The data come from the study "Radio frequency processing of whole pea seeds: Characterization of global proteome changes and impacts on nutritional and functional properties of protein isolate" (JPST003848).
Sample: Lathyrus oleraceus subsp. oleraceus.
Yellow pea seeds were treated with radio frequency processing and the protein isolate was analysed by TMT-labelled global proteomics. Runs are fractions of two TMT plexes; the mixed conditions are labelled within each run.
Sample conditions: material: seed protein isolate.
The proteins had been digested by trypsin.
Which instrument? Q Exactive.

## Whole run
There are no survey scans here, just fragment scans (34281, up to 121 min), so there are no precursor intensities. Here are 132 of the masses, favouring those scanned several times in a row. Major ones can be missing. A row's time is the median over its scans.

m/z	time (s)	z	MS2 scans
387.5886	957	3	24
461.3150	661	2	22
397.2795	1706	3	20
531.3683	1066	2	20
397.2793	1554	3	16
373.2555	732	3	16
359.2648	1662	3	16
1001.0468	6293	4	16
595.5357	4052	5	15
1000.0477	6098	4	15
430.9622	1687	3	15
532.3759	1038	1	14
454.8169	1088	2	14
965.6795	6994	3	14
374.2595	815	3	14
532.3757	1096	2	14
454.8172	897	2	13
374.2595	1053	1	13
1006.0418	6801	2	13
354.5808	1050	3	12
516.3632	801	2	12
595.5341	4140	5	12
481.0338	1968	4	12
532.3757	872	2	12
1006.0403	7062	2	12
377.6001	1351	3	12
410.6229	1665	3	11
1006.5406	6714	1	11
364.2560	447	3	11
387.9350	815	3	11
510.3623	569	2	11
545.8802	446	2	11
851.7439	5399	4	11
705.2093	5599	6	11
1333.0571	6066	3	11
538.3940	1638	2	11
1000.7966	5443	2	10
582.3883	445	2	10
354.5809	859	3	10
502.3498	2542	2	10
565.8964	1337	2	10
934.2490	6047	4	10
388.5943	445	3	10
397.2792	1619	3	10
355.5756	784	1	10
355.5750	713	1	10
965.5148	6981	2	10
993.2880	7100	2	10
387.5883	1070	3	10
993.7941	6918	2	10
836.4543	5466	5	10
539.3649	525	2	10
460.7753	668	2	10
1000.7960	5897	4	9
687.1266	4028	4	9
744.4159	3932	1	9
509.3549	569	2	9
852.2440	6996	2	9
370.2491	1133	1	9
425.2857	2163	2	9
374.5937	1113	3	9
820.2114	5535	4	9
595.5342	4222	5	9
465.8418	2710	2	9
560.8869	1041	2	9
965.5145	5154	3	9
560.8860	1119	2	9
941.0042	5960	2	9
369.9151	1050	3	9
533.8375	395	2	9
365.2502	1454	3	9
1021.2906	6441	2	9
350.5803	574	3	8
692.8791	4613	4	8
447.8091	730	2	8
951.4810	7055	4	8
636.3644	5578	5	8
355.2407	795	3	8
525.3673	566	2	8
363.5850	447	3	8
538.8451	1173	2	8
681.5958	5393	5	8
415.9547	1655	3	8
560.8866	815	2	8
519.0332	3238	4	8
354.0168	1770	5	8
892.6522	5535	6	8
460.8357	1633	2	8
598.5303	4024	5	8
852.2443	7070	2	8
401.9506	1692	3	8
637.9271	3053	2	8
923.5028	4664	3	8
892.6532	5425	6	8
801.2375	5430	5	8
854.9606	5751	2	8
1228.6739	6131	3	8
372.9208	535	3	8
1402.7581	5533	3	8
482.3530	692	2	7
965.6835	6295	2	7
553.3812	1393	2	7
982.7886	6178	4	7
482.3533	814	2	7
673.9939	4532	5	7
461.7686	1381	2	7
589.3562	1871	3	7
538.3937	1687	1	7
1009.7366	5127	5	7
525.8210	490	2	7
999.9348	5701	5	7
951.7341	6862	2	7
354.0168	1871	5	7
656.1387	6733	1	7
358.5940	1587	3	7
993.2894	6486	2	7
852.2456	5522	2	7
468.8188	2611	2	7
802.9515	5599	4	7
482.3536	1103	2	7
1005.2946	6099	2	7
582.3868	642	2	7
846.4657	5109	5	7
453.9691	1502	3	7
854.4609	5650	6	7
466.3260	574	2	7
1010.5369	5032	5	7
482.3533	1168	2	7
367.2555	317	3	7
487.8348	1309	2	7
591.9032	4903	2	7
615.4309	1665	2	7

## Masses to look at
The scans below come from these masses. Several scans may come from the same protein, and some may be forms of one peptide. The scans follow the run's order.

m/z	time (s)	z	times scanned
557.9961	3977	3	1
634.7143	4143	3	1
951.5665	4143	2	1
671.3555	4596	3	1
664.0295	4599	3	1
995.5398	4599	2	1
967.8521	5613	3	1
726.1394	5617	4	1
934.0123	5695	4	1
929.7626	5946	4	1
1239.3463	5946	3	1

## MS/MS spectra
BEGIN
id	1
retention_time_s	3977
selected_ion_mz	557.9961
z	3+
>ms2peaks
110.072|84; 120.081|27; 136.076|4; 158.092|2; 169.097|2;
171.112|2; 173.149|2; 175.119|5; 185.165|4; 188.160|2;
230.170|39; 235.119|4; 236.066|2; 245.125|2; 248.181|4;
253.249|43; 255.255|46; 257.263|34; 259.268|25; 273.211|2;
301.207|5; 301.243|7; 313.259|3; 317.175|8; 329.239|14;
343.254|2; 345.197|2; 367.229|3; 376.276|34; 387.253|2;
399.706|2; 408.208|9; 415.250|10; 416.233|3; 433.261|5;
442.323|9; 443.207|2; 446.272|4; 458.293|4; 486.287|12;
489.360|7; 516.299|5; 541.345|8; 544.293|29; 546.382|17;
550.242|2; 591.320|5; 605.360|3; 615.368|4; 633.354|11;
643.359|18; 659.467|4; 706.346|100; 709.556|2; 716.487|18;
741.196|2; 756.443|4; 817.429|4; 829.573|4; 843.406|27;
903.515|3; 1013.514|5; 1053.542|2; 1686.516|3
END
Matched peaks: y1 (376.28) | y2 (489.36) | y3 (546.38) | y4 (659.47) | y5 (716.49) | y6 (829.57) | b1 (329.24) | b2 (442.32) | b3 (591.32) | b4 (706.35) | b5 (843.41) | b7 (1013.51) | a1 (301.24) | int(LG) (171.11) | imm(H) (110.07) | intact tag (230.17)
Top hit: [+229.1629]-VIC[+45.9877]DHLGLGIK[+229.1629]
Conf.: probable
From: UDP-arabinopyranose mutase (KIW84_011670, A0A9D5BFI9)

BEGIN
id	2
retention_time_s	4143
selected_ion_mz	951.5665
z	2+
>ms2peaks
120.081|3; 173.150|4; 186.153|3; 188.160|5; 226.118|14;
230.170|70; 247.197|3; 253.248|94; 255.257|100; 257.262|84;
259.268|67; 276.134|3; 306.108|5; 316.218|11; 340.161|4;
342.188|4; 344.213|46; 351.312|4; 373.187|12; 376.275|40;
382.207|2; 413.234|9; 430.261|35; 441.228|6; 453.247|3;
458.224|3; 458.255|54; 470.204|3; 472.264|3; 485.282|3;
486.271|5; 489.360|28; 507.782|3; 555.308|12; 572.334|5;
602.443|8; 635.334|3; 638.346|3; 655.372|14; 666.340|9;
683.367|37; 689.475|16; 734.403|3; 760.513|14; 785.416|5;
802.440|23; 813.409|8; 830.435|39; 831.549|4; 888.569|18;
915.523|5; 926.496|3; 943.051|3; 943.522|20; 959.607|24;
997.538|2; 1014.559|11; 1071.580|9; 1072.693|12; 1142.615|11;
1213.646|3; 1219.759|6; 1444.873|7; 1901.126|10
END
Matched peaks: y1 (376.28) | y2 (489.36) | y3 (602.44) | y4 (689.48) | y5 (760.51) | y6 (831.55) | y7 (888.57) | y8 (959.61) | y9 (1072.69) | y10 (1219.76) | y12 (1444.87) | b1 (344.21) | b2 (458.26) | b3 (555.31) | b4 (683.37) | b5 (830.44) | b6 (943.52) | b7 (1014.56) | b8 (1071.58) | b9 (1142.62) | b10 (1213.65) | b2-17 (441.23) | b4-17 (666.34) | b5-17 (813.41) | b6-17 (926.50) | b7-17 (997.54) | a1 (316.22) | a2 (430.26) | a4 (655.37) | a5 (802.44) | a6 (915.52) | p-17^2 (943.05) | int(PQ) (226.12) | int(QF) (276.13) | int(NPQ) (340.16) | int(PQF) (373.19) | int(PQFL) (486.27) | imm(F) (120.08) | intact tag (230.17)
Top hit: (+229.16)-NNPQFLAGAASILK(+229.16)
Conf.: confident
From: Cupin type-1 domain-containing protein (KIW84_076090, A0A9D4VX01)

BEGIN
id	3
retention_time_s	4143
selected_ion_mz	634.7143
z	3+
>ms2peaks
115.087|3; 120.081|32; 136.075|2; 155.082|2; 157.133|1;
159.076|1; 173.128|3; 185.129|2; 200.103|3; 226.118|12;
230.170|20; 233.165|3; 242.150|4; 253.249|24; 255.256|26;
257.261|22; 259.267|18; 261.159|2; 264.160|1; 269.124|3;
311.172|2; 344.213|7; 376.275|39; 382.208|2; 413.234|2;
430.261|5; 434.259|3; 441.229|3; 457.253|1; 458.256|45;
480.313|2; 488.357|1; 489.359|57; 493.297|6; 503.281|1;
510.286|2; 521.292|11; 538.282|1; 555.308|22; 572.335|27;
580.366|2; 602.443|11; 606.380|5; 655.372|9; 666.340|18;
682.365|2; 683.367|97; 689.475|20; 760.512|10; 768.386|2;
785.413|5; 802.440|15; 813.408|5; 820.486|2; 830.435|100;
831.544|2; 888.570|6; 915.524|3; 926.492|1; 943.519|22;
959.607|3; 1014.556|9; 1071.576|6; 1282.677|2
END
The same neutral mass as scan 2, at another charge and at about the same time. The peaks in common include that scan's y1, y2, y3, y4, y5, y6, y7 and y8.
Matched peaks: y1 (376.28) | y2 (489.36) | y3 (602.44) | y4 (689.48) | y5 (760.51) | y6 (831.54) | y7 (888.57) | y8 (959.61) | y8^2 (480.31) | b1 (344.21) | b2 (458.26) | b3 (555.31) | b4 (683.37) | b5 (830.44) | b6 (943.52) | b7 (1014.56) | b8 (1071.58) | b2-17 (441.23) | b3-17 (538.28) | b4-17 (666.34) | b5-17 (813.41) | b6-17 (926.49) | b11-18 (1282.68) | a2 (430.26) | a4 (655.37) | a5 (802.44) | a6 (915.52) | int(LA-28) (157.13) | int(AS) (159.08) | int(LA) (185.13) | int(AGA) (200.10) | int(PQ) (226.12) | int(FL-28) (233.17) | int(LAG) (242.15) | int(FL) (261.16) | imm(F) (120.08) | intact tag (230.17)
Top hit: (+229.16)-NNPQFLAGAASILK(+229.16)
Conf.: confident
From: Cupin type-1 domain-containing protein (KIW84_076090, A0A9D4VX01)

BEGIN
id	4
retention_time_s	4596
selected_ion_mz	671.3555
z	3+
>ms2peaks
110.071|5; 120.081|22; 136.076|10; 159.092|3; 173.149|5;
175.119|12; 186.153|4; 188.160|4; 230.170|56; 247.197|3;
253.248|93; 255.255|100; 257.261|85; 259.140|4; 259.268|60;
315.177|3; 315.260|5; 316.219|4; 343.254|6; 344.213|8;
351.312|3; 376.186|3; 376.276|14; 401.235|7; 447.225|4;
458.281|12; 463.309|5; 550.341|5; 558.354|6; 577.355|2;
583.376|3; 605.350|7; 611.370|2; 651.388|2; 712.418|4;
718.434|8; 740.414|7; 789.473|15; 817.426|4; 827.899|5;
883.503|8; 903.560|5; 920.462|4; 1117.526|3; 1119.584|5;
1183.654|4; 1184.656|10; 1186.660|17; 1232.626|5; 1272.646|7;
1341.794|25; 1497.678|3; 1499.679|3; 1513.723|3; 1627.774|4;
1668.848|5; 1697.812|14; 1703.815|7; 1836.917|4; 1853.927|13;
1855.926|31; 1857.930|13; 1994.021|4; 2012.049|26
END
Matched peaks: no ion series assigned
Top hit: no peptide assigned

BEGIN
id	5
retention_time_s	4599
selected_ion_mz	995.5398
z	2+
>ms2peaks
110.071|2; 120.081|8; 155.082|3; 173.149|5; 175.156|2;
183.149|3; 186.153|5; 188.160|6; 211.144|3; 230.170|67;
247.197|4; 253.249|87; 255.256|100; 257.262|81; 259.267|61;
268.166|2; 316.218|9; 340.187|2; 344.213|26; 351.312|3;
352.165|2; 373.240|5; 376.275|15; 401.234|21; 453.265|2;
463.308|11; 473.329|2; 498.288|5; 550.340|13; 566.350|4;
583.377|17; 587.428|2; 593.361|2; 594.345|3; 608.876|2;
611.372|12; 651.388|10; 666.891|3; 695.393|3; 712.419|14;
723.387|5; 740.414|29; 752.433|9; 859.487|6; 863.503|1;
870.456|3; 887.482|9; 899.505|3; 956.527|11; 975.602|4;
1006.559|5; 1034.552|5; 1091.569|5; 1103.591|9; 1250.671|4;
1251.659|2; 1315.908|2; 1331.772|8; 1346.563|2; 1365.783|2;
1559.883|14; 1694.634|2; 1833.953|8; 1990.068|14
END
Matched peaks: y1 (376.28) | y2 (463.31) | y3 (550.34) | y4 (651.39) | y5 (752.43) | y6 (899.51) | y7 (956.53) | y8 (1103.59) | y9 (1250.67) | b1 (344.21) | b2 (401.23) | b3 (498.29) | b4 (611.37) | b5 (740.41) | b6 (887.48) | b7 (1034.55) | b8 (1091.57) | b4-18 (593.36) | b4-17 (594.35) | b5-17 (723.39) | b6-17 (870.46) | a1 (316.22) | a2 (373.24) | a4 (583.38) | a5 (712.42) | a6 (859.49) | a7 (1006.56) | p (1990.07) | int(GPL) (268.17) | int(PLE) (340.19) | int(FFG) (352.17) | imm(F) (120.08) | intact tag (230.17)
Top hit: (+229.16)-NGPLEFFGFTTSSK(+229.16)
Conf.: confident
From: Cupin type-1 domain-containing protein (KIW84_076090, A0A9D4VX01)

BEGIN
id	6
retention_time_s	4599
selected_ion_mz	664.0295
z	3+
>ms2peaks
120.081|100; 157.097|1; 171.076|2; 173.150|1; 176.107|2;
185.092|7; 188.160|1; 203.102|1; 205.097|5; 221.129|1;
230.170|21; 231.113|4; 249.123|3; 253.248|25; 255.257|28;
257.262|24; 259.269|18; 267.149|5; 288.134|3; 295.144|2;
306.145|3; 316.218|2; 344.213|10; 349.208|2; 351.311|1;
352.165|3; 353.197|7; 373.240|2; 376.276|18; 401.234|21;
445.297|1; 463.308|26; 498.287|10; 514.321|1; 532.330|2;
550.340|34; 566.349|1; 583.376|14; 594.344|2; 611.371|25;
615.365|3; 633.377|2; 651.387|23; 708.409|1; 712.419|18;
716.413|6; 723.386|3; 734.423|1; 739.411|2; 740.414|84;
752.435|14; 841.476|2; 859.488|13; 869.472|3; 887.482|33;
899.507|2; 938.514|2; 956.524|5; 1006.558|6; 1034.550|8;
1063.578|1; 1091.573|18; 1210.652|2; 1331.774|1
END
The same neutral mass as scan 5, at another charge and at about the same time. The peaks in common include scan 5's b8, y1, y2, y3, y4, y5, y6 and y7.
Matched peaks: y1 (376.28) | y2 (463.31) | y3 (550.34) | y4 (651.39) | y5 (752.44) | y6 (899.51) | y7 (956.52) | b1 (344.21) | b2 (401.23) | b3 (498.29) | b4 (611.37) | b5 (740.41) | b6 (887.48) | b7 (1034.55) | b8 (1091.57) | y2-18 (445.30) | y3-18 (532.33) | y4-18 (633.38) | y5-18 (734.42) | y7-18 (938.51) | b4-17 (594.34) | b5-17 (723.39) | b6-18 (869.47) | a1 (316.22) | a2 (373.24) | a4 (583.38) | a5 (712.42) | a6 (859.49) | a7 (1006.56) | a8 (1063.58) | int(TT-18) (185.09) | int(TT) (203.10) | int(FG) (205.10) | int(FT-28) (221.13) | int(FT-18) (231.11) | int(FT) (249.12) | int(FF-28) (267.15) | int(GFT-18) (288.13) | int(FF) (295.14) | int(GFT) (306.15) | int(FFG) (352.17) | imm(F) (120.08) | intact tag (230.17)
Top hit: (+229.16)-NGPLEFFGFTTSSK(+229.16)
Conf.: confident
From: Cupin type-1 domain-containing protein (KIW84_076090, A0A9D4VX01)

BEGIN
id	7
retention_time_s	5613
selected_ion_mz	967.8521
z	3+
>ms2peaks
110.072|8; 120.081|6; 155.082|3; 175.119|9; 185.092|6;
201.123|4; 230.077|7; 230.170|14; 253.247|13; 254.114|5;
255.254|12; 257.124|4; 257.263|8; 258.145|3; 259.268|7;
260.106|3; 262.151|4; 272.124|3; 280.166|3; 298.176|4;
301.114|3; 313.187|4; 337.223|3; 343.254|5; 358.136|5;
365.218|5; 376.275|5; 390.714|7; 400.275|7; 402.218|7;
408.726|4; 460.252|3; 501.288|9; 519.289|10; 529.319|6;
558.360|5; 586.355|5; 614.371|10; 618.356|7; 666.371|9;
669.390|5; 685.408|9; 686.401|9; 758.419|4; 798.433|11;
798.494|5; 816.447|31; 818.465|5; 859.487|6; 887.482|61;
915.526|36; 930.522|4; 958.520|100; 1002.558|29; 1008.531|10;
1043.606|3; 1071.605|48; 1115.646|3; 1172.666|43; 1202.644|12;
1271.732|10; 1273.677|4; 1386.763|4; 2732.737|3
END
Matched peaks: y1 (175.12) | y2 (262.15) | y5 (519.29) | y6 (618.36) | y9 (915.53) | y10 (1002.56) | y11 (1115.65) | y12 (1172.67) | y13 (1271.73) | y14 (1386.76) | b1 (343.25) | b2 (400.28) | b3 (586.36) | b5 (816.45) | b6 (887.48) | b7 (958.52) | b8 (1071.61) | b9 (1202.64) | b10 (1273.68) | b4-18 (669.39) | b5-18 (798.43) | a3 (558.36) | a6 (859.49) | a7 (930.52) | a8 (1043.61) | int(SP) (185.09) | int(LS) (201.12) | int(ND) (230.08) | int(EAA-18) (254.11) | int(GLS) (258.15) | int(MAG) (260.11) | int(EAA) (272.12) | int(LSP-18) (280.17) | int(LSP) (298.18) | int(AND) (301.11) | int(GAND) (358.14) | intact tag (230.17)
Top hit: (+229.16)-LGWTEAALMAGANDVGLSPSIVGSLSR
Conf.: confident
From: Ubiquinone biosynthesis protein (KIW84_040665, A0A9D4X631)

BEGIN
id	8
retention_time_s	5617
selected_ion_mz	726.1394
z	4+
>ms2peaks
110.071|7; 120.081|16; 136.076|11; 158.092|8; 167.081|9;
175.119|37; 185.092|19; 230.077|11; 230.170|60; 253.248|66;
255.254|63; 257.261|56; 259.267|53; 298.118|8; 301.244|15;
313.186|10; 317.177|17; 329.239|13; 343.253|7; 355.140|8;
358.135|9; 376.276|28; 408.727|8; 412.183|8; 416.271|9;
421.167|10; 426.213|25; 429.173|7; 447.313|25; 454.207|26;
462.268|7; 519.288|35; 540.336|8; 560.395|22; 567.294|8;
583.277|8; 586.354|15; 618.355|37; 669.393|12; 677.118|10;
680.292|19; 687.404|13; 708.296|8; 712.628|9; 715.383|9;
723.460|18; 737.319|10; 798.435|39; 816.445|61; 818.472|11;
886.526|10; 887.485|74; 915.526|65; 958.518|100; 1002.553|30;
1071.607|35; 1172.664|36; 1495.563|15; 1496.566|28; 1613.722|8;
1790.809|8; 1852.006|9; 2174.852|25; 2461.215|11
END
Same neutral mass as scan 7, in a different charge state and at about the same time. The peaks in common include that scan's b7, b8, y1, y5, y6, y9, y10 and y12.
Matched peaks: y1 (175.12) | y4 (462.27) | y5 (519.29) | y6 (618.36) | y8 (818.47) | y9 (915.53) | y10 (1002.55) | y12 (1172.66) | b1 (343.25) | b3 (586.35) | b4 (687.40) | b5 (816.45) | b6 (887.49) | b7 (958.52) | b8 (1071.61) | y1-17 (158.09) | b4-18 (669.39) | b5-18 (798.44) | int(SP-18) (167.08) | int(SP) (185.09) | int(ND) (230.08) | int(GAND) (358.14) | intact tag (230.17)
Top hit: (+229.16)-LGWTEAALMAGANDVGLSPSIVGSLSR
Conf.: confident
From: Ubiquinone biosynthesis protein (KIW84_040665, A0A9D4X631)

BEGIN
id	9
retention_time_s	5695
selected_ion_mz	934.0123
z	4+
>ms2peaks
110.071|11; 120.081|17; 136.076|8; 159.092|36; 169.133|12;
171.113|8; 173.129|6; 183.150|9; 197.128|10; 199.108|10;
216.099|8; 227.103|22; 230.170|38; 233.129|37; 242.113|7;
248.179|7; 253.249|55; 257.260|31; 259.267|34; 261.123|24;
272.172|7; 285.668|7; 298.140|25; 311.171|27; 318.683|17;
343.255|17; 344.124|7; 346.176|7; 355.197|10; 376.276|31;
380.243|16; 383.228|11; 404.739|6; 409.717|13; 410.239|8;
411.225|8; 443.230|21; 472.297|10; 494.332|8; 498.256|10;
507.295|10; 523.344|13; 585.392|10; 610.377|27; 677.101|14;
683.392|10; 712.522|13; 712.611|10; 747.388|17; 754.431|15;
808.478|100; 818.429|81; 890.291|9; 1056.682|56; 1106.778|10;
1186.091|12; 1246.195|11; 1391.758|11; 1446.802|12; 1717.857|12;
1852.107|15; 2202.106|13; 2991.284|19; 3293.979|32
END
Matched peaks: y1 (376.28) | y2 (523.34) | y3 (610.38) | y5 (808.48) | y5^2 (404.74) | b1 (343.26) | b2 (472.30) | b4 (747.39) | b5 (818.43) | b10 (1391.76) | b4-64 (683.39) | b5-64 (754.43) | int(PEA) (298.14) | int(PVN) (311.17) | int(PVNV) (410.24) | int(PEAL) (411.23) | int(PEALS) (498.26) | int(PVNVP) (507.30) | imm(F) (120.08) | imm(Y) (136.08) | imm(W) (159.09) | intact tag (230.17)
Top hit: (+229.16)-LEM(+15.99)QAPYISIWPEALSIQAQPVNVPTSFK(+229.16) via the M+1 peak
Conf.: probable
From: Ubiquinone biosynthesis protein (KIW84_040665, A0A9D4X631)

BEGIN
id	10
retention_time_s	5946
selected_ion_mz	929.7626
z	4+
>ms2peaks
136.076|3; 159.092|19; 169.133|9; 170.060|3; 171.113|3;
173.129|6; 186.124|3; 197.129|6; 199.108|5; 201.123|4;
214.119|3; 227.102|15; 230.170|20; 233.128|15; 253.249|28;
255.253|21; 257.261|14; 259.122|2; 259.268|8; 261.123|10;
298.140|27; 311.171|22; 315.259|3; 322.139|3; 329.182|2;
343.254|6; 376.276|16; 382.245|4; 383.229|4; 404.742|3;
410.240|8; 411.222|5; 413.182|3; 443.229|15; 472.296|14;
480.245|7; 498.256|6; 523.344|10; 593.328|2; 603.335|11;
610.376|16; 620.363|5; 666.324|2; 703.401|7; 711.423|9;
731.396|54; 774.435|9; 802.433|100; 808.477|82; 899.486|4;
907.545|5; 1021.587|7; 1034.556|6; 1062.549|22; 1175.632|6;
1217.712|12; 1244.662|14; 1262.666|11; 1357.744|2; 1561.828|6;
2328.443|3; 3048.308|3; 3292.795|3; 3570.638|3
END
Matched peaks: y1 (376.28) | y2 (523.34) | y3 (610.38) | y4 (711.42) | y5 (808.48) | y5^2 (404.74) | y6 (907.55) | y7 (1021.59) | y9 (1217.71) | b1 (343.25) | b2 (472.30) | b3 (603.34) | b4 (731.40) | b5 (802.43) | b6 (899.49) | b7 (1062.55) | b8 (1175.63) | b9 (1262.67) | b11 (1561.83) | b9-18 (1244.66) | b10-18 (1357.74) | a1 (315.26) | a4 (703.40) | a5 (774.44) | a7 (1034.56) | int(PV-28) (169.13) | int(PT-28) (171.11) | int(IS-28) (173.13) | int(VN-28) (186.12) | int(PV) (197.13) | int(PT) (199.11) | int(IS) (201.12) | int(VN) (214.12) | int(PE) (227.10) | int(PY-28) (233.13) | int(PY) (261.12) | int(PEA) (298.14) | int(PVN) (311.17) | int(SIQ) (329.18) | int(PVNV) (410.24) | int(PEAL) (411.22) | int(WPE) (413.18) | int(PEALS) (498.26) | imm(Y) (136.08) | imm(W) (159.09) | intact tag (230.17)
Top hit: (+229.16)-LEMQAPYISIWPEALSIQAQPVNVPTSFK(+229.16)
Conf.: confident
From: Ubiquinone biosynthesis protein (KIW84_040665, A0A9D4X631)

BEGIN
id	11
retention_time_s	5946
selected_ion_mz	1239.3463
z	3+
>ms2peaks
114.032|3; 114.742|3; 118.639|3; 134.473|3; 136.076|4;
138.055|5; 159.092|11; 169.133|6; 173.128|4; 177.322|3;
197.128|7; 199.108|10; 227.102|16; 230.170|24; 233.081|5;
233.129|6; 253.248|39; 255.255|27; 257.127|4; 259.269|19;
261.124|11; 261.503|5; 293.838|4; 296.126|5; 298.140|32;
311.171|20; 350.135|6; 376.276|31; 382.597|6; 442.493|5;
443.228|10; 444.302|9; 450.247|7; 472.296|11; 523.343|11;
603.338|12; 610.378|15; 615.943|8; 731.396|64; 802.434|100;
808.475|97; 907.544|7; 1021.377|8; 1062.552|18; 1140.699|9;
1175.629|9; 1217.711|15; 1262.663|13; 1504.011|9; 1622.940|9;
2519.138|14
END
The same neutral mass as scan 10, at another charge and at about the same time. Shared peaks include that scan's b8, b9, y1, y2, y3, y5, y6 and y9.
Matched peaks: y1 (376.28) | y2 (523.34) | y3 (610.38) | y5 (808.48) | y6 (907.54) | y9 (1217.71) | b2 (472.30) | b3 (603.34) | b4 (731.40) | b5 (802.43) | b7 (1062.55) | b8 (1175.63) | b9 (1262.66) | a2 (444.30) | int(PV-28) (169.13) | int(PV) (197.13) | int(PT) (199.11) | int(PE) (227.10) | int(PY-28) (233.13) | int(PY) (261.12) | int(PEA) (298.14) | int(PVN) (311.17) | imm(Y) (136.08) | imm(W) (159.09) | intact tag (230.17)
Top hit: (+229.16)-LEMQAPYISIWPEALSIQAQPVNVPTSFK(+229.16)
Conf.: probable
From: Ubiquinone biosynthesis protein (KIW84_040665, A0A9D4X631)

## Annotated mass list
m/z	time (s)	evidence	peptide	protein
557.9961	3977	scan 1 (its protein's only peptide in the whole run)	[+229.1629]-VIC[+45.9877]DHLGLGIK[+229.1629]	UDP-arabinopyranose mutase (A0A9D5BFI9) (rests on one peptide)
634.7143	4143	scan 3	(+229.16)-NNPQFLAGAASILK(+229.16)	Cupin type-1 domain-containing protein (A0A9D4VX01)
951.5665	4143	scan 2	(+229.16)-NNPQFLAGAASILK(+229.16)	Cupin type-1 domain-containing protein (A0A9D4VX01)
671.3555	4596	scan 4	unknown	-
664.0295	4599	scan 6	(+229.16)-NGPLEFFGFTTSSK(+229.16)	Cupin type-1 domain-containing protein (A0A9D4VX01)
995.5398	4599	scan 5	(+229.16)-NGPLEFFGFTTSSK(+229.16)	Cupin type-1 domain-containing protein (A0A9D4VX01)
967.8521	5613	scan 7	(+229.16)-LGWTEAALMAGANDVGLSPSIVGSLSR	Ubiquinone biosynthesis protein (A0A9D4X631)
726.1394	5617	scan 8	(+229.16)-LGWTEAALMAGANDVGLSPSIVGSLSR	Ubiquinone biosynthesis protein (A0A9D4X631)
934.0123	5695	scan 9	(+229.16)-LEM(+15.99)QAPYISIWPEALSIQAQPVNVPTSFK(+229.16) via the M+1 peak	Ubiquinone biosynthesis protein (A0A9D4X631)
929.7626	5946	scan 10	(+229.16)-LEMQAPYISIWPEALSIQAQPVNVPTSFK(+229.16)	Ubiquinone biosynthesis protein (A0A9D4X631)
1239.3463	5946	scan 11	(+229.16)-LEMQAPYISIWPEALSIQAQPVNVPTSFK(+229.16)	Ubiquinone biosynthesis protein (A0A9D4X631)

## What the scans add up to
- Scans 2, 3, 5 and 6: 2 peptides of Cupin type-1 domain-containing protein (KIW84_076090, A0A9D4VX01). These scans cover residues 354-367 and 369-382 of its 454 residues.
- Scans 7, 8, 9, 10 and 11: 2 peptides of Ubiquinone biosynthesis protein (KIW84_040665, A0A9D4X631). These scans cover residues 109-135 and 179-207 of its 304 residues.